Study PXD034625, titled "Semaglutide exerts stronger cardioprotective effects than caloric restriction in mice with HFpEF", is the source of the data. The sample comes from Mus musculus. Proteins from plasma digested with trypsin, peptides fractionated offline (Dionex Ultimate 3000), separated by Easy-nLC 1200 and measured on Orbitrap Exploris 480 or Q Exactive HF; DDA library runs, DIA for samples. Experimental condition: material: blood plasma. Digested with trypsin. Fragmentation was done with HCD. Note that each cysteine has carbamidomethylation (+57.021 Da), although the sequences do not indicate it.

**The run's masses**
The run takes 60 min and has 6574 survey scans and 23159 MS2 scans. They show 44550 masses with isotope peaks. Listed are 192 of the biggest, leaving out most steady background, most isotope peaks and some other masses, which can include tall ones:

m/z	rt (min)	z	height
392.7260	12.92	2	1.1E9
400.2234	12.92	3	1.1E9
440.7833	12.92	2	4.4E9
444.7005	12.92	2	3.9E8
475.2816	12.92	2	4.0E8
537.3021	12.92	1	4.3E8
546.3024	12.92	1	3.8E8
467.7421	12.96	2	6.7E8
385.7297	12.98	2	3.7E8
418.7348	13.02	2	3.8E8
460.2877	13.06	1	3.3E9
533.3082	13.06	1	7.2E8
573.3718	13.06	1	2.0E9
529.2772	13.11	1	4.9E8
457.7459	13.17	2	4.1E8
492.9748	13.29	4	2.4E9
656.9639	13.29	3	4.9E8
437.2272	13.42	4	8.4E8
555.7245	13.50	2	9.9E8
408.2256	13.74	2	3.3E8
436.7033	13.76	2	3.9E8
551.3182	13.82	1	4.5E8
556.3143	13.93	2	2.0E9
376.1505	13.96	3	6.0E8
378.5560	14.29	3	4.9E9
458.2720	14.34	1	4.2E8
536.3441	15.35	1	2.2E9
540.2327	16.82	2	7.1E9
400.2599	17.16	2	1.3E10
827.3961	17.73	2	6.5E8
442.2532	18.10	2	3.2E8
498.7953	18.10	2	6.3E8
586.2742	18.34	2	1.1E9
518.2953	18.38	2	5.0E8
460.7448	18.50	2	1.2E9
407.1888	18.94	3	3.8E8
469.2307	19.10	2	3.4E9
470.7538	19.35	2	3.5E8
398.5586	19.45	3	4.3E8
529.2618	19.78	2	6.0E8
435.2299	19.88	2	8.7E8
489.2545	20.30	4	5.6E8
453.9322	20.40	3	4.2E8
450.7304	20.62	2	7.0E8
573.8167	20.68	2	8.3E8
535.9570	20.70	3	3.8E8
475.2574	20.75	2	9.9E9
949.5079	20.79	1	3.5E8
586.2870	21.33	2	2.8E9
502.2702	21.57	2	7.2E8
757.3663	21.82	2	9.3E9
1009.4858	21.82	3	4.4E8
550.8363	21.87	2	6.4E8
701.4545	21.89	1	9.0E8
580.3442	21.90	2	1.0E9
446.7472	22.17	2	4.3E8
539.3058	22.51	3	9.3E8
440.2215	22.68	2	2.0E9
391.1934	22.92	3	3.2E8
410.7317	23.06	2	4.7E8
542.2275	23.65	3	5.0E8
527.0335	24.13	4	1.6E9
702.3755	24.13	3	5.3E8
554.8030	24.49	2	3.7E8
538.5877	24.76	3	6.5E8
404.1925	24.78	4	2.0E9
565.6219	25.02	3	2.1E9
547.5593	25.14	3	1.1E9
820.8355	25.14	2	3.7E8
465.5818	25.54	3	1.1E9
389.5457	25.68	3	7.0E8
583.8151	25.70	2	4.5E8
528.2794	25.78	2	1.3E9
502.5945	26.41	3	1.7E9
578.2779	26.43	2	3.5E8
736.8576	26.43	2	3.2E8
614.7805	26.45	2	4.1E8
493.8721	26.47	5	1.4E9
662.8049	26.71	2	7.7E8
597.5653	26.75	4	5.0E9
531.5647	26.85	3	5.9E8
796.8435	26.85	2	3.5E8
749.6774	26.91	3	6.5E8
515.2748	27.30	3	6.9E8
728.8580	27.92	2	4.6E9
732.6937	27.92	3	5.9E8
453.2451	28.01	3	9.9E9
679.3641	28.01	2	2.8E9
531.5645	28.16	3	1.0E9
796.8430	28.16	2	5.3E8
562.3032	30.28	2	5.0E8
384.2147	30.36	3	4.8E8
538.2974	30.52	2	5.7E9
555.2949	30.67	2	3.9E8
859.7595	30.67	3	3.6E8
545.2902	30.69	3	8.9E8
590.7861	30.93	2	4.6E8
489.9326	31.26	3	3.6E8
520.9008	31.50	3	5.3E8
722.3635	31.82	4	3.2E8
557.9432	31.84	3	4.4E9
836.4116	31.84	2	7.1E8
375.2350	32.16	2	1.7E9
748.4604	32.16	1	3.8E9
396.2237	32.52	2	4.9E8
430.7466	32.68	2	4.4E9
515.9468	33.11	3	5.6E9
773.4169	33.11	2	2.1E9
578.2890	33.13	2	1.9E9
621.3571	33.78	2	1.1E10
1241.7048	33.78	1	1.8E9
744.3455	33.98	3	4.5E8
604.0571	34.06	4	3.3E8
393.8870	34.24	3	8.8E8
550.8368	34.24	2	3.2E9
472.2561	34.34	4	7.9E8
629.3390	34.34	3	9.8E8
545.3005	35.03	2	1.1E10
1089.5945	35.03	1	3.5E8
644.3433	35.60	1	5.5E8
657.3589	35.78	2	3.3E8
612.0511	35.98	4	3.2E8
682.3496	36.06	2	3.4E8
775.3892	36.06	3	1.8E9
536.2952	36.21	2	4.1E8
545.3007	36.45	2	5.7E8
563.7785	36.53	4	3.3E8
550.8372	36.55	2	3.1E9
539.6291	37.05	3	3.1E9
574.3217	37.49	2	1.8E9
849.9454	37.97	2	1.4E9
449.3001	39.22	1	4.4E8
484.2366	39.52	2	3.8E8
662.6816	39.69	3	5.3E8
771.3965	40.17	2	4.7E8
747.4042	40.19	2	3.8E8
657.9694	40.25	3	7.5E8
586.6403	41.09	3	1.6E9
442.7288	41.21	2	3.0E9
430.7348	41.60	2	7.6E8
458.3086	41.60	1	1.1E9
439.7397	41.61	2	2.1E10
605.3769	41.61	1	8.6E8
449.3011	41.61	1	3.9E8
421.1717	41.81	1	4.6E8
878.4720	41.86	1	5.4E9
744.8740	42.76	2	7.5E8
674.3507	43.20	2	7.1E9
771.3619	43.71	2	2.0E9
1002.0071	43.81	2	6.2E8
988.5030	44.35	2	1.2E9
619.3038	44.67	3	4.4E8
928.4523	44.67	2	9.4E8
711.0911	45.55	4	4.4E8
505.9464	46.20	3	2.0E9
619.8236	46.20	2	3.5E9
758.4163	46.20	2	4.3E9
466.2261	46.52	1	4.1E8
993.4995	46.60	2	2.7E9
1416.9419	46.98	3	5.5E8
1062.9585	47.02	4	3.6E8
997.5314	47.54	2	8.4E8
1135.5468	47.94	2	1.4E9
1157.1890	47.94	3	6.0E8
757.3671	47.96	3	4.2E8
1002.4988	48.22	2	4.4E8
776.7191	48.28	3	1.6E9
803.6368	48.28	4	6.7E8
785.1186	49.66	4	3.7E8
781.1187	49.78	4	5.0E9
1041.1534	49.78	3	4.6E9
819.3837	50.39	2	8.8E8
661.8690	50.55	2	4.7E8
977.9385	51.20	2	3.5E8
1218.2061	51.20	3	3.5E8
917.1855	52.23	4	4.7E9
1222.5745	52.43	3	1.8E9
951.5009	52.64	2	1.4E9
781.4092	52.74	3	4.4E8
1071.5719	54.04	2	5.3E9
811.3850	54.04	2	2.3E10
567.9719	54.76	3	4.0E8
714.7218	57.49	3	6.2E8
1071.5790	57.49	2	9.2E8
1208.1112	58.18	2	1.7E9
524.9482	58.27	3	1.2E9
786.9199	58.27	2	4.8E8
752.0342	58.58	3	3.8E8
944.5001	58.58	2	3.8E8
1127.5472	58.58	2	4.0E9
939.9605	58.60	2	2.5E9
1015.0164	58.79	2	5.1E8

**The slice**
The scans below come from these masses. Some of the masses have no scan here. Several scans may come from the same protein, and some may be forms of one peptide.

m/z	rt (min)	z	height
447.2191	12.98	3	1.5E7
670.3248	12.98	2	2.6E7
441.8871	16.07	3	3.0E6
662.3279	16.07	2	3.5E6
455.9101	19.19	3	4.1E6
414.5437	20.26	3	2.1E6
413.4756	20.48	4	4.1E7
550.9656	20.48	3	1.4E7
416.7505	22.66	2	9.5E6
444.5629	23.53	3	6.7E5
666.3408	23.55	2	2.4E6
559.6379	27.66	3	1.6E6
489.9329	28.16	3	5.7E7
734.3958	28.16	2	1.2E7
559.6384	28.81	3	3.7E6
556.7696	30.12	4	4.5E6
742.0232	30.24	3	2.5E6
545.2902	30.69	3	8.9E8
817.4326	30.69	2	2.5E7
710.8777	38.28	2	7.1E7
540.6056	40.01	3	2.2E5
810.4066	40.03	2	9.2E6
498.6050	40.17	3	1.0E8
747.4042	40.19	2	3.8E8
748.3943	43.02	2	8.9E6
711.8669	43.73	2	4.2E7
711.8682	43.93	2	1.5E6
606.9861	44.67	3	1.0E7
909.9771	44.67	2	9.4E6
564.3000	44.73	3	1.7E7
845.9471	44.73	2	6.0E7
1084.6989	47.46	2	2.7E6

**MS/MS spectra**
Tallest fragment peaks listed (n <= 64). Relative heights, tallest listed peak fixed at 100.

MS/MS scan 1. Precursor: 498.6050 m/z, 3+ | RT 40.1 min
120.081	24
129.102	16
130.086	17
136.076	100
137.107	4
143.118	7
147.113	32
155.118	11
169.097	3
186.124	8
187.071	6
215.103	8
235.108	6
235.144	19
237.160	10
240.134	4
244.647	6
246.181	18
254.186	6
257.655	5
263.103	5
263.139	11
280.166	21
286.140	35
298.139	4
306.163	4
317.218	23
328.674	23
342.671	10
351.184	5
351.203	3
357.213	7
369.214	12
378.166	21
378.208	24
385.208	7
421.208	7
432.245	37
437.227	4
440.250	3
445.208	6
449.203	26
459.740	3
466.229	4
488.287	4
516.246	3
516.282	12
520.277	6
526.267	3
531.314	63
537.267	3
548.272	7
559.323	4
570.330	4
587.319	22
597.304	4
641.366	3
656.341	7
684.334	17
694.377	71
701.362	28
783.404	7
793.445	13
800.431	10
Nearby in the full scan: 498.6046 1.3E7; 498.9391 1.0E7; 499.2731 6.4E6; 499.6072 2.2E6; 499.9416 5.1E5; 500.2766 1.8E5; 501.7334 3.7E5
Interpreted peaks: y1 +K 147.113; y2 +V 246.181; y3 +A 317.218; y4 +D 432.245; y5 +V 531.314; y6 +Y 694.377; y7 +V 793.445; b2 +(+26.02)-VK 254.186; b3 +D 369.214; b4 +F 516.282; b5 +A 587.319; b6 +N 701.362; b6^2+ 351.184; b7 +V 800.431; y1-H2O 129.102; y1-NH3 130.086; b2-NH3 237.160; b3-H2O 351.203; b6-NH3 684.334; b6-NH3^2+ 342.671; b7-NH3 783.404; a4 488.287; a5 559.323; internal-DA 187.071; internal-VD 215.103; internal-DF-CO 235.108; internal-VY-CO 235.144; internal-DF 263.103; internal-VY 263.139; internal-VDA 286.140; internal-YVD 378.166; internal-VDAV 385.208; internal-YVDA 449.203; immonium F 120.081; immonium Y 136.076
Peptide matches:
1) (+26.02)-VKDFANVYVDAVK	0.85

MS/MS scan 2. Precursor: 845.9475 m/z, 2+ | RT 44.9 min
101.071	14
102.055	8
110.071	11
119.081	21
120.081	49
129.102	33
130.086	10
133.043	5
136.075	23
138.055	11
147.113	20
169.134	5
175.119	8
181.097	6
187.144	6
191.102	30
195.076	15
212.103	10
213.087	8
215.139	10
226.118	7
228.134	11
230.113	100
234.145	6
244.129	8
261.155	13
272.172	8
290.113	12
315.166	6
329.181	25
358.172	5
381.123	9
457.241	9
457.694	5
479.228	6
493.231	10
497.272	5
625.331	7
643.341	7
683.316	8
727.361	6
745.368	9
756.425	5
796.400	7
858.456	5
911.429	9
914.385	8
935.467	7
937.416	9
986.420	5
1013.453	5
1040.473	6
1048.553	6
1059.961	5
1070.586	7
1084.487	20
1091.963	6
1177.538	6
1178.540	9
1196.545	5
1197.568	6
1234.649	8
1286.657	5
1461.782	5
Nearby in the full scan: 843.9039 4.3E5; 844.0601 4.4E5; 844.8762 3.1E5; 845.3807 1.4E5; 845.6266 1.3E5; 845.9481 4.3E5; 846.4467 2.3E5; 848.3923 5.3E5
Interpreted peaks: y2 +TA 191.102; y9 935.467; y10 +I 1048.553; y12 +SV 1234.649; y14 +VQ 1461.782; b2 +TQ 230.113; b3 +V 329.181; b4 +Q 457.241; b6 +SV 643.341; b7 +I 756.425; b10 +DKA 1070.586; b12 +SE 1286.657; b2-H2O 212.103; b2-NH3 213.087; b6-H2O 625.331; internal-VQS 315.166; immonium Q 101.071; immonium E 102.055
Peptide matches:
1) TQVQSVIDKASETLTA	0.99

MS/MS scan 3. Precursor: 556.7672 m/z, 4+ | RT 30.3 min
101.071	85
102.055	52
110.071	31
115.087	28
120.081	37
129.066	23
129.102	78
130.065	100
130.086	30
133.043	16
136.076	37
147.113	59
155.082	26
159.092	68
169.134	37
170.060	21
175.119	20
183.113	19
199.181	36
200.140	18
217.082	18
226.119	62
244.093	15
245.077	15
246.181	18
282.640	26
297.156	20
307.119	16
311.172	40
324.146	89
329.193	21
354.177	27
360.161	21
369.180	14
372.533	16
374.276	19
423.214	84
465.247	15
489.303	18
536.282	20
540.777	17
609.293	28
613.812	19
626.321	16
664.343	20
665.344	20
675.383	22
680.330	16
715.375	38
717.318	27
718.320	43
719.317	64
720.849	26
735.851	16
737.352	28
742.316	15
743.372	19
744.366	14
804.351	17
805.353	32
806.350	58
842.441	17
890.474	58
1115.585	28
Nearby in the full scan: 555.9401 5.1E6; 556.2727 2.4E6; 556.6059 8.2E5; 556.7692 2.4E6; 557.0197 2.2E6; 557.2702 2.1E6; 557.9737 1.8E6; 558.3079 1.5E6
Interpreted peaks: y1 +K 147.113; y2 +V 246.181; y3 +K 374.276; y4 +D 489.303; y5 +W 675.383; y7 +SQ 890.474; y9 +PQ 1115.585; y9^3+ 372.533; y11^2+ +DE 680.330; y12^2+ +Q 744.366; b2 +WH 324.146; b3 +V 423.214; b4 +W 609.293; b5 +Q 737.352; b5^2+ 369.180; y1-H2O 129.102; y1-NH3 130.086; y5-H2O^2+ 329.193; y10-H2O^2+ 613.812; y12-NH3^2+ 735.851; internal-PQSQWD 742.316; immonium Q 101.071; immonium E 102.055; immonium H 110.071; immonium W 159.092
Peptide matches:
1) WHVWQQDEPQSQWDKVK	0.99

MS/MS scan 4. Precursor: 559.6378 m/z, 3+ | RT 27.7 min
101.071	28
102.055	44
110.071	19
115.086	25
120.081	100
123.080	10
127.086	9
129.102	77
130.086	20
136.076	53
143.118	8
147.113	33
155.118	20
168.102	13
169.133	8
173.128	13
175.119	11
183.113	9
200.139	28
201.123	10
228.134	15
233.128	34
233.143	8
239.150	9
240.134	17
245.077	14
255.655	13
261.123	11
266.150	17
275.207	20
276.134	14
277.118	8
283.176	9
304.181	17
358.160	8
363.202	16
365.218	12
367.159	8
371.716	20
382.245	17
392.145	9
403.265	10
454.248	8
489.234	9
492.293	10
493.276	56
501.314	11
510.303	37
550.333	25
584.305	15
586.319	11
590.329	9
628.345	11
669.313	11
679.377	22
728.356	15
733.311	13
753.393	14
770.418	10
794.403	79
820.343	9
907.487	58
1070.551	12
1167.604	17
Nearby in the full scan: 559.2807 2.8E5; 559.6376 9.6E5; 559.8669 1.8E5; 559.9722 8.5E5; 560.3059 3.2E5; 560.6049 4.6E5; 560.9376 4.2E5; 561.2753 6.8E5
Interpreted peaks: y1 +K 147.113; y2 +K 275.207; y3 +Q 403.265; y4 +F 550.333; y5 +E 679.377; y6 +D 794.403; y7 +L 907.487; y7^2+ 454.248; y8 +Y 1070.551; y9 +P 1167.604; y9^2+ 584.305; b2 +(+26.02)-QK 283.176; b3 +V 382.245; b4 +Q 510.303; b4^2+ 255.655; b5^2+ +P 304.181; b6 +Y 770.418; y1-H2O 129.102; y1-NH3 130.086; b2-NH3 266.150; b3-NH3 365.218; b3-NH3^2+ 183.113; b4-H2O 492.293; b4-NH3 493.276; b5-NH3 590.329; b6-NH3 753.393; a1 127.086; internal-VQ-CO 200.139; internal-VQ 228.134; internal-PY-CO 233.128; internal-DE 245.077; internal-PY 261.123; internal-FQ 276.134; internal-EF 277.118; internal-LDE 358.160; internal-DEF 392.145; internal-PYLD 489.234; immonium Q 101.071; immonium E 102.055; immonium F 120.081; immonium Y 136.076
Peptide matches:
1) (+26.02)-QKVQPYLDEFQKK	0.85

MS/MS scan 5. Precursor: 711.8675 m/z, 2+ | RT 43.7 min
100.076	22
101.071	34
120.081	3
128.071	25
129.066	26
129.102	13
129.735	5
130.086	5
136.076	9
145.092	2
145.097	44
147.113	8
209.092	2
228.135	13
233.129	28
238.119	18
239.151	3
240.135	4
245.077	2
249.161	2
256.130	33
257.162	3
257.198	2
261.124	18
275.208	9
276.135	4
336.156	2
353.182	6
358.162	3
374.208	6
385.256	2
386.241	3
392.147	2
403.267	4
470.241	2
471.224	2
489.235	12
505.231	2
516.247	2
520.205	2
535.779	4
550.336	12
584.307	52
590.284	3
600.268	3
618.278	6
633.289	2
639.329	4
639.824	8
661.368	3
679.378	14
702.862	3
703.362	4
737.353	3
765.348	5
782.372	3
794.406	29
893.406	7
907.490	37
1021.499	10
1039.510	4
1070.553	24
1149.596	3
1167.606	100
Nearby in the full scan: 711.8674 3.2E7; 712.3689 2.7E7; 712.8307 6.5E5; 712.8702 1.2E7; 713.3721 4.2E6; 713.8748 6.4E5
Against scan 4, the neutral mass is about 254.17 Da lighter. Shared peaks include scan 4's y3, y4, y5, y6, y7, y8, y9 and y9^2+. Shifted by that mass: that scan's b3 to 128.071 (b1 here), b4 to 256.130 (b2 here), b6 to 516.247 (b4 here).
Interpreted peaks: y1 +K 147.113; y2 +K 275.208; y3 +Q 403.267; y4 +F 550.336; y5 +E 679.378; y6 +D 794.406; y7 +L 907.490; y8 +Y 1070.553; y8^2+ 535.779; y9 +P 1167.606; y9^2+ 584.307; b1 +(+27.99)-V 128.071; b2 +Q 256.130; b3 +P 353.182; b4 +Y 516.247; y1-H2O 129.102; y1-NH3 130.086; y2-H2O 257.198; y3-H2O 385.256; y3-NH3 386.241; y5-H2O 661.368; y9-H2O 1149.596; y10-H2O^2+ 639.329; y10-NH3^2+ 639.824; b2-H2O 238.119; b3-NH3 336.156; a1 100.076; a2 228.135; prec-H2O^2+ 702.862; internal-PY-CO 233.129; internal-DE 245.077; internal-QK 257.162; internal-PY 261.124; internal-FQ 276.135; internal-LDE 358.162; internal-PYL 374.208; internal-DEF 392.147; internal-PYLD 489.235; internal-LDEF 505.231; internal-DEFQ 520.205; internal-PYLDE 618.278; internal-PYLDEF 765.348; immonium Q 101.071; immonium F 120.081; immonium Y 136.076; prec-H2O^2+ M+1 703.362
Peptide matches:
1) (+27.99)-VQPYLDEFQKK	0.85

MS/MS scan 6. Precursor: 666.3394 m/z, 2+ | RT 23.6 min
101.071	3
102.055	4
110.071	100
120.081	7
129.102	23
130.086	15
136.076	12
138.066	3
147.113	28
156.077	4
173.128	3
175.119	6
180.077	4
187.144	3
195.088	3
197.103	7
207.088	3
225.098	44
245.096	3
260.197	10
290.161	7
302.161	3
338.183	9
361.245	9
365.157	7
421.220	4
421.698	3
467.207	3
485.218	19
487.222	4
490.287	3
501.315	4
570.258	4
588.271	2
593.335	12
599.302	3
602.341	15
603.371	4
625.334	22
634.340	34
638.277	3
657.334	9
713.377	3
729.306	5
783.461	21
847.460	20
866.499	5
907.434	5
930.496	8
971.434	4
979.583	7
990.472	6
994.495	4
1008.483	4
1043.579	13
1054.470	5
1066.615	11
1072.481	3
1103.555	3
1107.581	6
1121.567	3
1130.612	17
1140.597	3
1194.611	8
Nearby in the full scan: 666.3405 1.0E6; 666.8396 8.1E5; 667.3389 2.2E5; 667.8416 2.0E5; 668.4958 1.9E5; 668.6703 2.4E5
Interpreted peaks: y1 +K 147.113; y2 +L 260.197; y3 +T 361.245; y4 +E 490.287; y5 +L 603.371; y7 +PM(+15.99) 847.460; y8 +M(+15.99) 994.495; y9 +L 1107.581; y10 +S 1194.611; b2 +HS 225.098; b3 +L 338.183; b4 +M(+15.99) 485.218; b6 +PM(+15.99) 729.306; b6^2+ 365.157; b7^2+ +L 421.698; b8 +E 971.434; b9 +T 1072.481; y1-H2O 129.102; y1-NH3 130.086; y7-CH4SO 783.461; y8-CH4SO 930.496; y9-CH4SO 1043.579; y10-CH4SO 1130.612; b2-H2O 207.088; b4-CH4SO 421.220; b4-H2O 467.207; b8-CH4SO 907.434; b9-CH4SO 1008.483; b9-H2O 1054.470; b10-CH4SO 1121.567; a2 197.103; prec-CH4SO^2+ 634.340; prec-H2O^2+ 657.334; internal-M(+15.99)P 245.096; internal-PM(+15.99)LE 487.222; internal-PM(+15.99)LET 588.271; immonium E 102.055; immonium H 110.071
Peptide matches:
1) HSLM(+15.99)PM(+15.99)LETLK	0.99

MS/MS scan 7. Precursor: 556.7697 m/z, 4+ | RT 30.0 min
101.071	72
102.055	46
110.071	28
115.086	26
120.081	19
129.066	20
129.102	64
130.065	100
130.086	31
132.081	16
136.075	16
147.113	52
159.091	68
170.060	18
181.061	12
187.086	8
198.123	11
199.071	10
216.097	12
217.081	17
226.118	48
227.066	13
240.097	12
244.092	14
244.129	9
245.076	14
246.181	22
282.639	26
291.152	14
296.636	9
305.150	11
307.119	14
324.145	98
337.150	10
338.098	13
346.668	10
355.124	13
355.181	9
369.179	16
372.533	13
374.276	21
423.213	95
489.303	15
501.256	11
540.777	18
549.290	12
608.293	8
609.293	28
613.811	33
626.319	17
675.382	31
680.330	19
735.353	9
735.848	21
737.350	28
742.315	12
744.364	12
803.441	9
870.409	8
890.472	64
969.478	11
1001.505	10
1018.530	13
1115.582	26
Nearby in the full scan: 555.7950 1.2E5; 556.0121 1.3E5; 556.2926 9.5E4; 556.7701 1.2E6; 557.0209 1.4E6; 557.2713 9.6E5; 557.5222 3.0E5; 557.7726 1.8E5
The same precursor as scan 3 and at about the same time. Shared peaks include that scan's y3, y4, y5, y7, y9, y9^3+, y11^2+ and y12^2+.
Interpreted peaks: y1 +K 147.113; y2 +V 246.181; y3 +K 374.276; y4 +D 489.303; y5 +W 675.382; y6 +Q 803.441; y7 +S 890.472; y8 +Q 1018.530; y9 +P 1115.582; y9^3+ 372.533; y11^2+ +DE 680.330; y12^2+ +Q 744.364; b2 +WH 324.145; b3 +V 423.213; b4 +W 609.293; b4^2+ 305.150; b5 +Q 737.350; b5^2+ 369.179; y1-H2O 129.102; y1-NH3 130.086; y8-NH3 1001.505; y8-NH3^2+ 501.256; y9-H2O^2+ 549.290; y10-H2O^2+ 613.811; y12-H2O^2+ 735.353; y12-NH3^2+ 735.848; internal-PQ-CO 198.123; internal-QS 216.097; internal-DE-CO 217.081; internal-PQ 226.118; internal-DE-H2O 227.066; internal-QD 244.092; internal-DK 244.129; internal-DE 245.076; internal-PQSQWD 742.315; immonium Q 101.071; immonium E 102.055; immonium H 110.071; immonium W 159.091
Peptide matches:
1) WHVWQQDEPQSQWDKVK	0.99

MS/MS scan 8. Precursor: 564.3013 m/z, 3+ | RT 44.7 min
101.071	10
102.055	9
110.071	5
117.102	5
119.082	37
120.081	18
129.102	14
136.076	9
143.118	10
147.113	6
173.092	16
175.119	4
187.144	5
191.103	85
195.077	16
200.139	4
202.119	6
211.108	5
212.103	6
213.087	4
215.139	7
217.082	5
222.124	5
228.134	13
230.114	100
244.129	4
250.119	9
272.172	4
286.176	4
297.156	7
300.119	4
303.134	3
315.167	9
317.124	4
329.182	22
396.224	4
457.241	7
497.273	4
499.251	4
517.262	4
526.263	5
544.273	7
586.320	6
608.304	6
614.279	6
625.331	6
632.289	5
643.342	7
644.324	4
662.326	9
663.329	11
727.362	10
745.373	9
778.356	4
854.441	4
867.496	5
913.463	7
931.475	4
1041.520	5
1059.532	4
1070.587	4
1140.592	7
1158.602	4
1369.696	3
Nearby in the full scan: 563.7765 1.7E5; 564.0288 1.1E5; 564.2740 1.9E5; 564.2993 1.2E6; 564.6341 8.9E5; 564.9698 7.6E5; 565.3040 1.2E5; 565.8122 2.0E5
Same neutral mass as scan 2, at another charge and at about the same time. The peaks in common include scan 2's b2, b3, b4, b6, b10 and y2.
Interpreted peaks: y2 +TA 191.103; b2 +TQ 230.114; b3 +V 329.182; b4 +Q 457.241; b5 +S 544.273; b6 +V 643.342; b10 1070.587; y2-H2O 173.092; y3-H2O 286.176; b2-H2O 212.103; b2-NH3 213.087; b5-H2O 526.263; b6-H2O 625.331; b11-NH3 1140.592; b13-H2O 1369.696; a2 202.119; internal-TL-CO 187.144; internal-KA 200.139; internal-TL 215.139; internal-SE 217.082; internal-QV 228.134; internal-DK 244.129; internal-VQS-H2O 297.156; internal-VQS 315.167; immonium Q 101.071; immonium E 102.055
Peptide matches:
1) TQVQSVIDKASETLTA	0.90

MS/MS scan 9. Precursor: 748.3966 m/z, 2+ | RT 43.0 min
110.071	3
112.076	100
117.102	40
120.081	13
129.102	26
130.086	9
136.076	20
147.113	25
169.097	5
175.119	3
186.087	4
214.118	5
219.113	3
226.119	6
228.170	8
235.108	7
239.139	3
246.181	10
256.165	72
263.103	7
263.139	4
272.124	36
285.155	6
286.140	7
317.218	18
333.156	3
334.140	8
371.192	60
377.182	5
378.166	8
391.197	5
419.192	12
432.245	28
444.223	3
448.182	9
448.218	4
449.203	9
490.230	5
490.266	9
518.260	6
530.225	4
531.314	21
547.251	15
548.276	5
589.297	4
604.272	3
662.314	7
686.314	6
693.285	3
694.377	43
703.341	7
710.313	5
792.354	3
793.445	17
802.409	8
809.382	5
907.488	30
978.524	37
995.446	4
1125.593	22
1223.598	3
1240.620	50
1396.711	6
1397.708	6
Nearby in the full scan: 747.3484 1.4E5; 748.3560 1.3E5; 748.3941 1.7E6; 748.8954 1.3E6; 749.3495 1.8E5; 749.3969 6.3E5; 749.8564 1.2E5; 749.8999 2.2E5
Relative to scan 1, the neutral mass is about 1.99 Da heavier. Shared peaks include scan 1's y1, y2, y3, y4, y5, y6 and y7. Shifted by that mass: scan 1's b2 to 256.165, b3 to 371.192, b4 to 518.260, b5 to 589.297, b6 to 703.341.
Interpreted peaks: y1 +K 147.113; y2 +V 246.181; y3 +A 317.218; y4 +D 432.245; y5 +V 531.314; y6 +Y 694.377; y7 +V 793.445; y8 +N 907.488; y9 +A 978.524; y10 +F 1125.593; y11 +D 1240.620; y12 +K(+27.99) 1396.711; b2 +VK(+27.99) 256.165; b3 +D 371.192; b4 +F 518.260; b5 +A 589.297; b6 +N 703.341; b7 +V 802.409; y1-H2O 129.102; y1-NH3 130.086; y11-NH3 1223.598; b2-NH3 239.139; b6-NH3 686.314; a2 228.170; a4 490.266; internal-AN 186.087; internal-NV 214.118; internal-FA 219.113; internal-DF-CO 235.108; internal-DF 263.103; internal-VY 263.139; internal-K(+27.99)D 272.124; internal-ANV 285.155; internal-VDA 286.140; internal-FAN 333.156; internal-DFA 334.140; internal-NVY 377.182; internal-YVD 378.166; internal-K(+27.99)DF 419.192; internal-DFAN 448.182; internal-ANVY 448.218; internal-YVDA 449.203; internal-K(+27.99)DFA 490.230; immonium F 120.081; immonium Y 136.076; y12 M+1 1397.708
Peptide matches:
1) VK(+27.99)DFANVYVDAVK	0.90

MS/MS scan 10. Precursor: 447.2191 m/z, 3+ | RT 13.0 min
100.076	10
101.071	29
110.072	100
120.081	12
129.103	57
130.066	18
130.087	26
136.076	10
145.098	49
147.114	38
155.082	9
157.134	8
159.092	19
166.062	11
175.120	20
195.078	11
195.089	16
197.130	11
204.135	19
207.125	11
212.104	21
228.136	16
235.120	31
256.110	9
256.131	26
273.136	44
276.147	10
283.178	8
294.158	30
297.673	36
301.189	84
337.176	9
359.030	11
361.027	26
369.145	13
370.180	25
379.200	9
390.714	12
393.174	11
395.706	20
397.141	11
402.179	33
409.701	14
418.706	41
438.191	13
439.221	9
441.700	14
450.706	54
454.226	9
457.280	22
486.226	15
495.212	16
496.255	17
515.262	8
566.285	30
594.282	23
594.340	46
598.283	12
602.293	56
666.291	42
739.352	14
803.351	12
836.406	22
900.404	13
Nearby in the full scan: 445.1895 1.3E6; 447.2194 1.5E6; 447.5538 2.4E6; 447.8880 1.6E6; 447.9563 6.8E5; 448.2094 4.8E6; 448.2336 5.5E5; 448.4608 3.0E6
Interpreted peaks: y1 +R 175.120; y5 666.291; y6 +H 803.351; y6^2+ 402.179; y7 +P 900.404; y7^2+ 450.706; y8^2+ +A 486.226; b2 +(+26.02)-TQ 256.131; y4-CH4SO 515.262; y5-CH4SO 602.293; y6-CH4SO 739.352; y6-CH4SO^2+ 370.180; y6-H2O^2+ 393.174; y7-CH4SO 836.406; y7-CH4SO^2+ 418.706; y7-H2O^2+ 441.700; y8-CH4SO^2+ 454.226; y10-NH3^2+ 598.283; a1 100.076; a2 228.136; immonium Q 101.071; immonium H 110.072
Peptide matches:
1) (+26.02)-TQLAPHSEQM(+15.99)R	0.80

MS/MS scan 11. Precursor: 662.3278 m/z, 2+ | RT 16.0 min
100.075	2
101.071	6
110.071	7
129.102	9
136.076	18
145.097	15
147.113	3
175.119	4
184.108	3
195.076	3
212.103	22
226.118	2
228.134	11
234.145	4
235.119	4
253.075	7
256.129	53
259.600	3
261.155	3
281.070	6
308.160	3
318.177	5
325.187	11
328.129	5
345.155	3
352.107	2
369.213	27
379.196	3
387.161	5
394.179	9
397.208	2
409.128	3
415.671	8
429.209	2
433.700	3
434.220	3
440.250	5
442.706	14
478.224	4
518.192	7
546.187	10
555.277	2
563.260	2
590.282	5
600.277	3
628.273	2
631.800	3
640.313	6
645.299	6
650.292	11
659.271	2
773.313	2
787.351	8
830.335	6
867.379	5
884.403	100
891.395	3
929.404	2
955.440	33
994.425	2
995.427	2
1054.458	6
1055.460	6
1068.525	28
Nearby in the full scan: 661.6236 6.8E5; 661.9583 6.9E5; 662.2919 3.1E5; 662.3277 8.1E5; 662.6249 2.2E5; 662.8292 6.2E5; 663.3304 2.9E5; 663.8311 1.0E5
Interpreted peaks: y1 +R 175.119; y3 +QM 434.220; y4 +E 563.260; y5 +S 650.292; y6 +H 787.351; y6^2+ 394.179; y7 +P 884.403; y7^2+ 442.706; y8 +A 955.440; y8^2+ 478.224; y9 +L 1068.525; b2 +(+26.02)-TQ 256.129; b3 +L 369.213; b4 +A 440.250; y7-NH3 867.379; y7-H2O^2+ 433.700; y10-NH3^2+ 590.282; a1 100.075; a2 228.134; internal-PH 235.119; immonium Q 101.071; immonium H 110.071
Peptide matches:
1) (+26.02)-TQLAPHSEQMR	0.85

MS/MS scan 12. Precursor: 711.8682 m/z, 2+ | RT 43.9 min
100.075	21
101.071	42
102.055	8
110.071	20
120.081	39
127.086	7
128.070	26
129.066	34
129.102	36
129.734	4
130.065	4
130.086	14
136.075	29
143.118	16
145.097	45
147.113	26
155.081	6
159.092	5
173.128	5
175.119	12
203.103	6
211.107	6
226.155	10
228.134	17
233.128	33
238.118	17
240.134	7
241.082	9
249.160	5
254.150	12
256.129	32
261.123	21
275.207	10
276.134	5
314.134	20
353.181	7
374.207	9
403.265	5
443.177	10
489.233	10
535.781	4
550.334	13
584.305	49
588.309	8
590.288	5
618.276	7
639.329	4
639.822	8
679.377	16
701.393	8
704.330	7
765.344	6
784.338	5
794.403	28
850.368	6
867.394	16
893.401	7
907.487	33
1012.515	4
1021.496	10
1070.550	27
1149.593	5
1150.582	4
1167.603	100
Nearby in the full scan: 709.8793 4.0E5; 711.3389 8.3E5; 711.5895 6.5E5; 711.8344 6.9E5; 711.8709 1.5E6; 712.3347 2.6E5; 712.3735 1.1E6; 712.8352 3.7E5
The same precursor as scan 5 and at about the same time. Shared peaks include that scan's y4, y5, y6, y7, y8, y8^2+, y9 and y9^2+.
Interpreted peaks: y1 +K 147.113; y2 +K 275.207; y3 +Q 403.265; y4 +F 550.334; y5 +E 679.377; y6 +D 794.403; y7 +L 907.487; y8 +Y 1070.550; y8^2+ 535.781; y9 +P 1167.603; y9^2+ 584.305; b1 +(+27.99)-V 128.070; b2 +Q 256.129; b3 +P 353.181; y1-H2O 129.102; y1-NH3 130.086; y9-H2O 1149.593; y9-NH3 1150.582; y10-H2O^2+ 639.329; y10-NH3^2+ 639.822; b2-H2O 238.118; a1 100.075; a2 228.134; internal-PY-CO 233.128; internal-PY 261.123; internal-FQ 276.134; internal-PYL 374.207; internal-PYLD 489.233; internal-PYLDE 618.276; internal-PYLDEF 765.344; immonium Q 101.071; immonium E 102.055; immonium F 120.081; immonium Y 136.075
Peptide matches:
1) (+27.99)-VQPYLDEFQKK	0.85

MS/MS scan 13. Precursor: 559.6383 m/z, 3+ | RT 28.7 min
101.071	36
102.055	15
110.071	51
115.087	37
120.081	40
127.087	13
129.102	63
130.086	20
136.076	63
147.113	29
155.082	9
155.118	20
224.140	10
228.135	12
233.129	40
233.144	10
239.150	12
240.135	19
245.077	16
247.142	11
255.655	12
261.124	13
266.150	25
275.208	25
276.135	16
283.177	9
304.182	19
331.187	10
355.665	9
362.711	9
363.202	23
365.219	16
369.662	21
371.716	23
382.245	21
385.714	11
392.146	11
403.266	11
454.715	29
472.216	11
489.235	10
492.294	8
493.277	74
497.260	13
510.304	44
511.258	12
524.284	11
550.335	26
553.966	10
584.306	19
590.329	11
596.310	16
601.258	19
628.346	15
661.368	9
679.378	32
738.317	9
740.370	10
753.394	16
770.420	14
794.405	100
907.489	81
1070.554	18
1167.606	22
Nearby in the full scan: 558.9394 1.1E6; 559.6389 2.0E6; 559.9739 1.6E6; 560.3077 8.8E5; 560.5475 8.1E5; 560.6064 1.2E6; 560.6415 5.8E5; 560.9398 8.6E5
Same precursor as scan 4. Recurring here: that scan's y3, y4, y5, y6, y7, y8, y9 and y9^2+.
Interpreted peaks: y1 +K 147.113; y2 +K 275.208; y3 +Q 403.266; y4 +F 550.335; y5 +E 679.378; y6 +D 794.405; y7 +L 907.489; y8 +Y 1070.554; y9 +P 1167.606; y9^2+ 584.306; b1 +(+26.02)-Q 155.082; b2 +K 283.177; b3 +V 382.245; b4 +Q 510.304; b4^2+ 255.655; b5^2+ +P 304.182; b6 +Y 770.420; b6^2+ 385.714; y1-H2O 129.102; y1-NH3 130.086; y5-H2O 661.368; y5-H2O^2+ 331.187; b2-NH3 266.150; b3-NH3 365.219; b4-H2O 492.294; b4-NH3 493.277; b4-NH3^2+ 247.142; b5-NH3 590.329; b6-NH3 753.394; a1 127.087; prec-NH3^3+ 553.966; internal-VQ 228.135; internal-PY-CO 233.129; internal-DE 245.077; internal-PY 261.124; internal-FQ 276.135; internal-DEF 392.146; internal-PYLD 489.235; immonium Q 101.071; immonium E 102.055; immonium F 120.081; immonium Y 136.076
Peptide matches:
1) (+26.02)-QKVQPYLDEFQKK	0.85

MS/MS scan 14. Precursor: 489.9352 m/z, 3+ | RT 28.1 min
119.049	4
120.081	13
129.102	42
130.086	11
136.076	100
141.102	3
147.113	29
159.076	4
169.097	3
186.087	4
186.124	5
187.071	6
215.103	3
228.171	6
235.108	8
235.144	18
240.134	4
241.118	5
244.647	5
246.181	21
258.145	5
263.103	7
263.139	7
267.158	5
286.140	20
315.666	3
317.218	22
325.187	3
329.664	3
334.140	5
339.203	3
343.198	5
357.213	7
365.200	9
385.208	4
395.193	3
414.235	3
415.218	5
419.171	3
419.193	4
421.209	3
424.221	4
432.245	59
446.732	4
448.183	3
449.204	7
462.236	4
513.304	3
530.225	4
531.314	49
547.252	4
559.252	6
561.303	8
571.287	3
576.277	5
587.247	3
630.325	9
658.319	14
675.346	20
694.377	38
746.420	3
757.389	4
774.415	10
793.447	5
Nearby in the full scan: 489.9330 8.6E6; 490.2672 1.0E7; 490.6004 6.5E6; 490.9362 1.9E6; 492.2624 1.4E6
Relative to scan 1, this peptide measures about 26.01 Da lighter. Recurring here: scan 1's y1, y2, y3, y4, y5, y6 and y7. Moved by the same mass: that scan's b2 to 228.171, b3 to 343.198, b5 to 561.303, b6 to 675.346, b7 to 774.415.
Interpreted peaks: y1 +K 147.113; y2 +V 246.181; y3 +A 317.218; y4 +D 432.245; y5 +V 531.314; y6 +Y 694.377; y7 +V 793.447; b2 +VK 228.171; b3 +D 343.198; b5 +FA 561.303; b6 +N 675.346; b7 +V 774.415; y1-H2O 129.102; y1-NH3 130.086; y4-H2O 414.235; y4-NH3 415.218; y5-H2O 513.304; b3-H2O 325.187; b6-NH3 658.319; b6-NH3^2+ 329.664; b7-NH3 757.389; a7 746.420; internal-DA-CO 159.076; internal-AN 186.087; internal-DA 187.071; internal-VD 215.103; internal-DF-CO 235.108; internal-VY-CO 235.144; internal-DF 263.103; internal-VY 263.139; internal-VDA 286.140; internal-DFA 334.140; internal-VDAV 385.208; internal-DFAN 448.183; internal-YVDA 449.204; internal-KDFA 462.236; immonium F 120.081; immonium Y 136.076
Peptide matches:
1) VKDFANVYVDAVK	0.99

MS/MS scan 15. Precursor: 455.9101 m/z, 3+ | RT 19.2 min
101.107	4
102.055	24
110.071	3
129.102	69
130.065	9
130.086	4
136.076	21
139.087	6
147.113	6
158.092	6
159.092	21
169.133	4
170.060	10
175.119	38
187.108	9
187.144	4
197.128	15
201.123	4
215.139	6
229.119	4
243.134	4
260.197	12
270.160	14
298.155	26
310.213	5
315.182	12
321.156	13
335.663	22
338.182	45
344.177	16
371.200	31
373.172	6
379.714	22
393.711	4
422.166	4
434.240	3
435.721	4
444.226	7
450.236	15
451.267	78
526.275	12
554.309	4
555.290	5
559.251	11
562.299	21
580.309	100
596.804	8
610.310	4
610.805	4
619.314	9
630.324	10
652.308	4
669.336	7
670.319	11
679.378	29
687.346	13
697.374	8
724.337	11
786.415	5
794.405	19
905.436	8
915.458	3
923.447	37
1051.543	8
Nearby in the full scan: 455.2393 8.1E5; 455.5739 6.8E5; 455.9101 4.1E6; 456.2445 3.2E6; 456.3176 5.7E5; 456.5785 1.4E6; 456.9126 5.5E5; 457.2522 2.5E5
Interpreted peaks: y1 +R 175.119; y2 +Y 338.182; y3 +L 451.267; y4 +E 580.309; y5 +V 679.378; y6 +D 794.405; y7 +E 923.447; y8 +K 1051.543; y8^2+ 526.275; y9^2+ +W 619.314; b2 +KW 315.182; b2^2+ 158.092; b5 +KED 687.346; b5^2+ 344.177; b6 +V 786.415; b6^2+ 393.711; b7 +E 915.458; y2-NH3 321.156; y3-NH3 434.240; y4-H2O 562.299; y7-H2O 905.436; y9-H2O^2+ 610.310; y9-NH3^2+ 610.805; b2-NH3 298.155; b4-H2O 554.309; b4-NH3 555.290; b5-H2O 669.336; b5-NH3 670.319; b5-NH3^2+ 335.663; a1 101.107; prec-NH3^3+ 450.236; internal-VE-CO 201.123; internal-EL-CO 215.139; internal-VE 229.119; internal-EL 243.134; internal-KED 373.172; internal-WKE 444.226; internal-WKED 559.251; immonium E 102.055; immonium Y 136.076; immonium W 159.092
Peptide matches:
1) KWKEDVELYR	0.99

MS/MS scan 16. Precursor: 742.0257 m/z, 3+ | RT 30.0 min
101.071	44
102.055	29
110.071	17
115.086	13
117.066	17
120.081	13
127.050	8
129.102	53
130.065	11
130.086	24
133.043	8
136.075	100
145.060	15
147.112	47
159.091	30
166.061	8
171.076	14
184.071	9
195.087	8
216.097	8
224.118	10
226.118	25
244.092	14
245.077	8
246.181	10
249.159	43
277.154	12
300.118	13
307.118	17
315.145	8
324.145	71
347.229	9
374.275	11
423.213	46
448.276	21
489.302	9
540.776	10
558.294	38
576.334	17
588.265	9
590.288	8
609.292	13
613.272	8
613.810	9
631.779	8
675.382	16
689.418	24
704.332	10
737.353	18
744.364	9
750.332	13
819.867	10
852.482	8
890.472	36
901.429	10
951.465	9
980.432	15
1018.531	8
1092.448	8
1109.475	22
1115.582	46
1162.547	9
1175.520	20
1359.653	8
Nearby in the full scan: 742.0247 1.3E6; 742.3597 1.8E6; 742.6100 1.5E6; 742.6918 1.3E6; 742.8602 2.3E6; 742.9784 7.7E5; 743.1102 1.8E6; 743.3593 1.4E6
The same neutral mass as scan 7, at another charge and at about the same time. The peaks in common include scan 7's y2, y3, y4, y5, y7, y8, y9 and y12^2+.
Interpreted peaks: y1 +K 147.112; y2 +V 246.181; y3 +K 374.275; y4 +D 489.302; y5 +W 675.382; y7 +SQ 890.472; y8 +Q 1018.531; y9 +P 1115.582; y9^2+ 558.294; y11 +DE 1359.653; y12^2+ +Q 744.364; y14^2+ +WQ 901.429; b2 +WH 324.145; b3 +V 423.213; b4 +W 609.292; b5 +Q 737.353; b7 +QD 980.432; b8 +E 1109.475; y1-H2O 129.102; y1-NH3 130.086; y10-H2O^2+ 613.810; b8-NH3 1092.448; internal-QS 216.097; internal-PQ 226.118; internal-QD 244.092; internal-DE 245.077; internal-WQ 315.145; immonium Q 101.071; immonium E 102.055; immonium H 110.071; immonium W 159.091
Peptide matches:
1) WHVWQQDEPQSQWDKVK	0.99

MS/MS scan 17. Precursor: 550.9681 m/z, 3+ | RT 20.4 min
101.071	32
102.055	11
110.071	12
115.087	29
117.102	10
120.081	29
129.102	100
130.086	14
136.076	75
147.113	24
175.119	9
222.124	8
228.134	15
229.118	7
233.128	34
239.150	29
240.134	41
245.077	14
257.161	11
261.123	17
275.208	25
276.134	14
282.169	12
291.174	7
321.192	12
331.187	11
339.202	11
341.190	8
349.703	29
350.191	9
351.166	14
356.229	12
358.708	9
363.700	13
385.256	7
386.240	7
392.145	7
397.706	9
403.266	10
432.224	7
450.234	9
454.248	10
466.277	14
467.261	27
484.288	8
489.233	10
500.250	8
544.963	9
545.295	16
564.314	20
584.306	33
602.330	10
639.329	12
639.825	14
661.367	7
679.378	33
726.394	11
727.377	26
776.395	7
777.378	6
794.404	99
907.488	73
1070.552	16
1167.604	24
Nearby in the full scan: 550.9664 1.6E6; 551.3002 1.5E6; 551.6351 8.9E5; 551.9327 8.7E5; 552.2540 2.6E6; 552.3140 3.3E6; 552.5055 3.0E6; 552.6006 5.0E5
Compared with scan 4, the neutral mass is about 26.01 Da lighter. Recurring here: scan 4's y3, y5, y6, y7, y7^2+, y8, y9 and y9^2+. Moved by the same mass, divided by the ion's charge: scan 4's b2 to 257.161, b3 to 356.229, b4 to 484.288, b5^2+ to 291.174.
Interpreted peaks: y1 +K 147.113; y2 +K 275.208; y3 +Q 403.266; y5 +EF 679.378; y6 +D 794.404; y6^2+ 397.706; y7 +L 907.488; y7^2+ 454.248; y8 +Y 1070.552; y9 +P 1167.604; y9^2+ 584.306; b2 +QK 257.161; b3 +V 356.229; b4 +Q 484.288; b5^2+ +P 291.174; y1-H2O 129.102; y1-NH3 130.086; y3-H2O 385.256; y3-NH3 386.240; y5-H2O 661.367; y5-H2O^2+ 331.187; y6-H2O 776.395; y6-NH3 777.378; y10-H2O^2+ 639.329; y10-NH3^2+ 639.825; b2-H2O 239.150; b2-NH3 240.134; b2-H2O^2+ 120.081; b3-NH3 339.202; b4-H2O 466.277; b4-NH3 467.261; b5-NH3 564.314; b5-H2O^2+ 282.169; b6-H2O 726.394; b6-NH3 727.377; b6-H2O^2+ 363.700; a1 101.071; prec-H2O^3+ 544.963; prec-NH3^3+ 545.295; internal-VQ 228.134; internal-LD 229.118; internal-PY-CO 233.128; internal-DE 245.077; internal-PY 261.123; internal-FQ 276.134; internal-DEF 392.145; internal-PYLD 489.233; immonium E 102.055; immonium Y 136.076
Peptide matches:
1) QKVQPYLDEFQKK	0.99

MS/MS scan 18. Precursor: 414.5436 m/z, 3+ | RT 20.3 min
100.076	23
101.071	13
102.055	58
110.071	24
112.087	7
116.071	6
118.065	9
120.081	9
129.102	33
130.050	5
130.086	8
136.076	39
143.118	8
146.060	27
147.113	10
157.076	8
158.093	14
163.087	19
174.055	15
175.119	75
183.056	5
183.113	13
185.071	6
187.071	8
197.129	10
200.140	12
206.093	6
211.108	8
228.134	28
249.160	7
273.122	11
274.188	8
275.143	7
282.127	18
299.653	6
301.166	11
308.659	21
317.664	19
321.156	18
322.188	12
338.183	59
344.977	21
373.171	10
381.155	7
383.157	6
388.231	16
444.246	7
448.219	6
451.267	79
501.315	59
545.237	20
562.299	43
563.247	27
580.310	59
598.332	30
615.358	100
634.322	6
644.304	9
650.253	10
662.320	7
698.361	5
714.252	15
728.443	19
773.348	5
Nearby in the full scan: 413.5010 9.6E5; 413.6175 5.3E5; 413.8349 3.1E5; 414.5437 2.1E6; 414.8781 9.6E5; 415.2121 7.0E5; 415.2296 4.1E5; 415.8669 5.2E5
Relative to scan 15, this peptide measures about 124.10 Da lighter. Recurring here: scan 15's y1, y2, y3 and y4. Moved by the same mass, divided by the ion's charge: that scan's b5 to 563.247 (b4 here), b5^2+ to 282.127 (b4^2+ here), b6 to 662.320 (b5 here).
Interpreted peaks: y1 +R 175.119; y2 +Y 338.183; y3 +L 451.267; y4 +E 580.310; b3 +W(+3.99)KE 448.219; b4 +D 563.247; b4^2+ 282.127; b5 +V 662.320; y1-NH3 158.093; y2-NH3 321.156; y4-H2O 562.299; b2-H2O 301.166; b4-H2O 545.237; b4-H2O^2+ 273.122; b5-H2O 644.304; b6-H2O 773.348; a1 163.087; a5 634.322; internal-KED 373.171; immonium E 102.055; immonium R-NH3 112.087; immonium Y 136.076
Peptide matches:
1) W(+3.99)KEDVELYR	0.90

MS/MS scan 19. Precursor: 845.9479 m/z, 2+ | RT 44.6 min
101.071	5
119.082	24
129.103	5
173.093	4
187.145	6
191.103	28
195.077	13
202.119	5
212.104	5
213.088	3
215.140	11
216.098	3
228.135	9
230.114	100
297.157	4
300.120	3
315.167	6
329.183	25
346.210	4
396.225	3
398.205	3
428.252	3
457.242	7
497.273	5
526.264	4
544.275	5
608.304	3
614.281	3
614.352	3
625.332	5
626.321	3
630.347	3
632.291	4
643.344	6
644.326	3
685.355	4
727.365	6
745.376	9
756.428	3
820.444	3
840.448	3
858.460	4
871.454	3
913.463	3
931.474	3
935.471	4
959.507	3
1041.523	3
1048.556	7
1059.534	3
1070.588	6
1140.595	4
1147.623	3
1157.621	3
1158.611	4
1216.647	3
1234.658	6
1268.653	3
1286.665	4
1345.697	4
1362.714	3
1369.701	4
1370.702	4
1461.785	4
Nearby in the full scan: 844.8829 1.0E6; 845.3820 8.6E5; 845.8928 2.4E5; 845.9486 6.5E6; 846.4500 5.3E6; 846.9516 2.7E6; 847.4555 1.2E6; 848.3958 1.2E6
Same precursor as scan 2 and at about the same time. Recurring here: that scan's b7, b10, b12, y2, y9, y10, y12 and y14.
Interpreted peaks: y2 +TA 191.103; y8 820.444; y9 +D 935.471; y10 +I 1048.556; y11 +V 1147.623; y12 +S 1234.658; y13 +Q 1362.714; y14 +V 1461.785; b2 +TQ 230.114; b3 +V 329.183; b4 +Q 457.242; b5 +S 544.275; b6 +V 643.344; b7 +I 756.428; b8 +D 871.454; b10 +KA 1070.588; b11 +S 1157.621; b12 +E 1286.665; y2-H2O 173.093; y12-H2O 1216.647; y13-NH3 1345.697; b2-H2O 212.104; b2-NH3 213.088; b5-H2O 526.264; b6-H2O 625.332; b6-NH3 626.321; b11-NH3 1140.595; b12-H2O 1268.653; b13-H2O 1369.701; b13-H2O^2+ 685.355; a2 202.119; internal-TL-CO 187.145; internal-TL 215.140; internal-QS 216.098; internal-QV 228.135; internal-VQS-H2O 297.157; internal-VQS 315.167; internal-QSVI 428.252; immonium Q 101.071; b13-H2O M+1 1370.702
Peptide matches:
1) TQVQSVIDKASETLTA	0.99

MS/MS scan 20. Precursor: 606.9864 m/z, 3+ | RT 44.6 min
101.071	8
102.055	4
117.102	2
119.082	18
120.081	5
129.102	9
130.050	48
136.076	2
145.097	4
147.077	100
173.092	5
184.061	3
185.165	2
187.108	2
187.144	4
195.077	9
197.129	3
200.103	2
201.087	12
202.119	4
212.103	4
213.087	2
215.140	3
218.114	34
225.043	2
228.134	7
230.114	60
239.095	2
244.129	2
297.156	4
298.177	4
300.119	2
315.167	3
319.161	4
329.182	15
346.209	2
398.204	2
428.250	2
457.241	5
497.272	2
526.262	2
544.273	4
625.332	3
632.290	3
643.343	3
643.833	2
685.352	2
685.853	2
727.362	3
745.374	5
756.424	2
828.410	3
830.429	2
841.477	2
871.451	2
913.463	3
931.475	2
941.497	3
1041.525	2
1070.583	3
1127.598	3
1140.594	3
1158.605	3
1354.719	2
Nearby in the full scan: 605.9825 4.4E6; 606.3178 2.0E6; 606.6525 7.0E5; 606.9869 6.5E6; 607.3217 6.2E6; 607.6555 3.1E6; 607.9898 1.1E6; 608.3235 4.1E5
Compared with scan 8, the neutral mass is about 128.06 Da heavier. Shared peaks include that scan's b2, b3, b4, b5, b6 and b10. Moved by the same mass: scan 8's y2 to 319.161 (y3 here).
Interpreted peaks: y1 +Q 147.077; y2 +A 218.114; y3 +T 319.161; b2 +TQ 230.114; b3 +V 329.182; b4 +Q 457.241; b5 +S 544.273; b6 +V 643.343; b7 +I 756.424; b8 +D 871.451; b10 +KA 1070.583; b12^2+ +SE 643.833; y1-NH3 130.050; y2-H2O 200.103; y2-NH3 201.087; y9-NH3 931.475; y11-H2O 1158.605; b2-H2O 212.103; b2-NH3 213.087; b5-H2O 526.262; b6-H2O 625.332; b11-NH3 1140.594; b13-H2O^2+ 685.352; a2 202.119; internal-TA-CO 145.097; internal-TA 173.092; internal-SV 187.108; internal-TL-CO 187.144; internal-TL-H2O 197.129; internal-TL 215.140; internal-QV 228.134; internal-DK 244.129; internal-VQS-H2O 297.156; internal-VQS 315.167; internal-QSVI 428.250; immonium Q 101.071; immonium E 102.055; b13-H2O^2+ M+1 685.853
Peptide matches:
1) TQVQSVIDKASETLTAQ	0.99

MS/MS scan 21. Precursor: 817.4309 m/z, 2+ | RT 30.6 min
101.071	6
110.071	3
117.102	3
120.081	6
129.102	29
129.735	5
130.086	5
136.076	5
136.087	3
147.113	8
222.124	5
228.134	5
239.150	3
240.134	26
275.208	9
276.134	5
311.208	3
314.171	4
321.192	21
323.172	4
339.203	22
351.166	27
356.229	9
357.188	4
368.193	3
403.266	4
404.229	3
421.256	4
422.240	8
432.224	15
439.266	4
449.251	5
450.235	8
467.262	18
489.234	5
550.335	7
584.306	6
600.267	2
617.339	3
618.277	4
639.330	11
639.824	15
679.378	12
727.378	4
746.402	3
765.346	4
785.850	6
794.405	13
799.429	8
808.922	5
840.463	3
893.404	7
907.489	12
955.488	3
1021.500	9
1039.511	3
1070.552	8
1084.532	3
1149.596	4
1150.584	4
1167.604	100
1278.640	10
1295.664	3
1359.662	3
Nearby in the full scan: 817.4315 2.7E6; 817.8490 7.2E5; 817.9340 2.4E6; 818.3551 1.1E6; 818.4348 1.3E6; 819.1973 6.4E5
Compared with scan 17, this peptide measures about 17.04 Da lighter. Shared peaks include that scan's y2, y3, y5, y6, y7, y8, y9 and y9^2+. Moved by the same mass: that scan's b3 to 339.203, b4 to 467.262.
Interpreted peaks: y1 +K 147.113; y2 +K 275.208; y3 +Q 403.266; y4 +F 550.335; y5 +E 679.378; y6 +D 794.405; y7 +L 907.489; y8 +Y 1070.552; y9 +P 1167.604; y9^2+ 584.306; y10 +Q 1295.664; b2 +(-17.03)-QK 240.134; b3 +V 339.203; b4 +Q 467.262; b6 +PY 727.378; b7 +L 840.463; b8 +D 955.488; b9 +E 1084.532; b11 +FQ 1359.662; y1-H2O 129.102; y1-NH3 130.086; y9-H2O 1149.596; y9-NH3 1150.584; y10-NH3 1278.640; y10-H2O^2+ 639.330; y10-NH3^2+ 639.824; b2-H2O 222.124; b3-H2O 321.192; b4-H2O 449.251; b4-NH3 450.235; a3 311.208; a4 439.266; prec-NH3^2+ 808.922; internal-VQ 228.134; internal-FQ 276.134; internal-KVQ 356.229; internal-FQK 404.229; internal-PYLD 489.234; internal-PYLDE 618.277; internal-PYLDEF 765.346; immonium Q 101.071; immonium F 120.081; immonium Y 136.076
Peptide matches:
1) (-17.03)-QKVQPYLDEFQKK	0.99

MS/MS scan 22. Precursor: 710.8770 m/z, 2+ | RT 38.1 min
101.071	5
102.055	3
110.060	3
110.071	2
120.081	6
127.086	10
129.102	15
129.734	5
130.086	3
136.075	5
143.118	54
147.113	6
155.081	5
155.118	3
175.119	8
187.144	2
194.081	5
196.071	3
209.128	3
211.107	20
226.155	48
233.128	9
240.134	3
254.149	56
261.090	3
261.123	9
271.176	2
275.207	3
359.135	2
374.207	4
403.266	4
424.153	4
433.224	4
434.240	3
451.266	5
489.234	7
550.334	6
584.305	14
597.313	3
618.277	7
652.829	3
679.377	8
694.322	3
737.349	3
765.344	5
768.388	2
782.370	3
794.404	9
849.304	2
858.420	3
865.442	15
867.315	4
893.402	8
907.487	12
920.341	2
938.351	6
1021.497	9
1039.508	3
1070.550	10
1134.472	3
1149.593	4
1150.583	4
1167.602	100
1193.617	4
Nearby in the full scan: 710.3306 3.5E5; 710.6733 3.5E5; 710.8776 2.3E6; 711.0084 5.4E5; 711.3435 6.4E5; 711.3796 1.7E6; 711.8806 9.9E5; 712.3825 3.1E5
Relative to scan 4, this peptide measures about 256.15 Da lighter. Shared peaks include that scan's y3, y4, y5, y6, y7, y8, y9 and y9^2+. Shifted by that mass: that scan's b4 to 254.149 (b2 here).
Interpreted peaks: y1 +K 147.113; y2 +K 275.207; y3 +Q 403.266; y4 +F 550.334; y5 +E 679.377; y6 +D 794.404; y7 +L 907.487; y8 +Y 1070.550; y9 +P 1167.602; y9^2+ 584.305; b2 +(+26.02)-VQ 254.149; y1-H2O 129.102; y1-NH3 130.086; y9-H2O 1149.593; y9-NH3 1150.583; a2 226.155; internal-PY-CO 233.128; internal-PY 261.123; internal-PYL 374.207; internal-PYLD 489.234; internal-PYLDE 618.277; internal-PYLDEF 765.344; immonium Q 101.071; immonium E 102.055; immonium F 120.081; immonium Y 136.075
Peptide matches:
1) (+26.02)-VQPYLDEFQKK	0.75

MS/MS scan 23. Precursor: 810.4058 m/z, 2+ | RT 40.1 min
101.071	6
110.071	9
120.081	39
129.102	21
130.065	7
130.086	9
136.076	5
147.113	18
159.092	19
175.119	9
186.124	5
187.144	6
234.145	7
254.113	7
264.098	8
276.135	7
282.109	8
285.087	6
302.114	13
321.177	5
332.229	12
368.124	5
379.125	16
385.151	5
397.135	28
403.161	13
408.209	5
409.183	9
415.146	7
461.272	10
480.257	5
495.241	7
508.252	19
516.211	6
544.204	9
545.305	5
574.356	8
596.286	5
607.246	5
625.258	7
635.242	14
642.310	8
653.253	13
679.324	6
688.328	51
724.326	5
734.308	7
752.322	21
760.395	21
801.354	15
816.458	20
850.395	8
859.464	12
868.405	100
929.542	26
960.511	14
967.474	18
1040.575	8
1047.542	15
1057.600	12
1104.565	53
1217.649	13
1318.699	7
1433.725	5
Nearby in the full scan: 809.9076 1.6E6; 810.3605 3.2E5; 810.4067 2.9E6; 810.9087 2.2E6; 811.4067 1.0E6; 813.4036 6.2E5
Interpreted peaks: y1 +R 175.119; y4 +LQE 545.305; y6 +SQ 760.395; y7 +V 859.464; y8 +T 960.511; y9 +S 1047.542; y10 +G 1104.565; y11 +L 1217.649; y12 +T 1318.699; y13 +D 1433.725; b2 +WD 302.114; b3 +T 403.161; b3-H2O 385.151; immonium Q 101.071; immonium W 159.092
Peptide matches:
1) WDTLGSTVSQLQER	0.99

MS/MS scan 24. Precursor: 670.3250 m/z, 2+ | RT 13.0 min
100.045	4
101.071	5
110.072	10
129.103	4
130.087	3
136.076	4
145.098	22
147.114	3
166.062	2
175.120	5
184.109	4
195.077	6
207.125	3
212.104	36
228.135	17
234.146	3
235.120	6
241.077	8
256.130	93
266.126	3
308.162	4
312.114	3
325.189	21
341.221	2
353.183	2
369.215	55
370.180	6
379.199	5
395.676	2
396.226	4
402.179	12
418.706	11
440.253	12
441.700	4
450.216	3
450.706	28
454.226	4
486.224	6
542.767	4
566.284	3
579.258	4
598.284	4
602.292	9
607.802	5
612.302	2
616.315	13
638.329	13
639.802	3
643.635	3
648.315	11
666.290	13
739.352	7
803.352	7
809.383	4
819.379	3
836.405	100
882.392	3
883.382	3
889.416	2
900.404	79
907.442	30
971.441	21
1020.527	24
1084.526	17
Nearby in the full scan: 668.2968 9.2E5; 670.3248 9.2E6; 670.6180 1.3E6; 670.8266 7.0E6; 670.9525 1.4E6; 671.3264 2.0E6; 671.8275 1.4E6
Against scan 11, the neutral mass is about 15.99 Da heavier. The peaks in common include that scan's b2, b3, b4 and y1. Shifted by that mass, divided by the ion's charge: that scan's y3 to 450.216, y4 to 579.258, y5 to 666.290, y6 to 803.352, y6^2+ to 402.179.
Interpreted peaks: y1 +R 175.120; y3 +QM(+15.99) 450.216; y4 +E 579.258; y5 +S 666.290; y6 +H 803.352; y6^2+ 402.179; y7 +P 900.404; y7^2+ 450.706; y8 +A 971.441; y8^2+ 486.224; y9 +L 1084.526; y9^2+ 542.767; b2 +(+26.02)-TQ 256.130; b3 +L 369.215; b4 +A 440.253; y5-CH4SO 602.292; y6-CH4SO 739.352; y6-CH4SO^2+ 370.180; y7-CH4SO 836.405; y7-H2O 882.392; y7-NH3 883.382; y7-CH4SO^2+ 418.706; y7-H2O^2+ 441.700; y8-CH4SO 907.442; y8-CH4SO^2+ 454.226; y9-CH4SO 1020.527; y10-NH3^2+ 598.284; a2 228.135; a3 341.221; prec-CH4SO^2+ 638.329; internal-PH-CO 207.125; internal-PH 235.120; immonium Q 101.071; immonium H 110.072
Peptide matches:
1) (+26.02)-TQLAPHSEQM(+15.99)R	0.90

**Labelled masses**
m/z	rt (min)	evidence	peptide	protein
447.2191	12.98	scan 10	(+26.02)-TQLAPHSEQM(+15.99)R (uncertain)	Apoa1, if the peptide is right
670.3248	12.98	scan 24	(+26.02)-TQLAPHSEQM(+15.99)R	Apoa1
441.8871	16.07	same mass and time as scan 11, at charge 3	(+26.02)-TQLAPHSEQMR	Apoa1
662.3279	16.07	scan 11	(+26.02)-TQLAPHSEQMR	Apoa1
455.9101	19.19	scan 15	KWKEDVELYR	Apoa1
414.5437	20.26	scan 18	W(+3.99)KEDVELYR	Apoa1
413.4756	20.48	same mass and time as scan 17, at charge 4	QKVQPYLDEFQKK	Apoa1
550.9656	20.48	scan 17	QKVQPYLDEFQKK	Apoa1
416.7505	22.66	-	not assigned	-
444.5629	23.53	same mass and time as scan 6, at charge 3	HSLM(+15.99)PM(+15.99)LETLK	Apoa1
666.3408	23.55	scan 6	HSLM(+15.99)PM(+15.99)LETLK	Apoa1
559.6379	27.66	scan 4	(+26.02)-QKVQPYLDEFQKK	Apoa1
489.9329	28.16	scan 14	VKDFANVYVDAVK	Apoa1
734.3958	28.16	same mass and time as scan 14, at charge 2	VKDFANVYVDAVK	Apoa1
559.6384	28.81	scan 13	(+26.02)-QKVQPYLDEFQKK	Apoa1
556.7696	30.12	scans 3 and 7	WHVWQQDEPQSQWDKVK	Apoa1
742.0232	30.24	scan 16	WHVWQQDEPQSQWDKVK	Apoa1
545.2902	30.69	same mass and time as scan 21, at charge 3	(-17.03)-QKVQPYLDEFQKK	Apoa1
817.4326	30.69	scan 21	(-17.03)-QKVQPYLDEFQKK	Apoa1
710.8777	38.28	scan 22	(+26.02)-VQPYLDEFQKK (uncertain)	Apoa1, if the peptide is right
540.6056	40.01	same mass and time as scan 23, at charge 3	WDTLGSTVSQLQER	Apoa1
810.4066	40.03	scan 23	WDTLGSTVSQLQER	Apoa1
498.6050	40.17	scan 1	(+26.02)-VKDFANVYVDAVK	Apoa1
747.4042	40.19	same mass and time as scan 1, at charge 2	(+26.02)-VKDFANVYVDAVK	Apoa1
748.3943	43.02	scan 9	VK(+27.99)DFANVYVDAVK	Apoa1
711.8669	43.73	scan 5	(+27.99)-VQPYLDEFQKK	Apoa1
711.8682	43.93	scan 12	(+27.99)-VQPYLDEFQKK	Apoa1
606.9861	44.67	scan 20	TQVQSVIDKASETLTAQ	Apoa1
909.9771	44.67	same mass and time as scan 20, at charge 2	TQVQSVIDKASETLTAQ	Apoa1
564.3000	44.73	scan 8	TQVQSVIDKASETLTA	Apoa1
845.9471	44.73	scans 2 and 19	TQVQSVIDKASETLTA	Apoa1
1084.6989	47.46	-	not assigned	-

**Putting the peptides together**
- Scans 1, 2, 3, 4, 5, 6, 7, 8, 9, 11, 12, 13, 14, 15, 16, 17, 18, 19, 20, 21, 23 and 24: 11 peptides of Apolipoprotein A-I (Apoa1, Q00623). These scans cover residues 19-46, 73-86, 118-139, 184-194 and 237-264 of its 264 residues. Scans 10 and 22 may belong here too.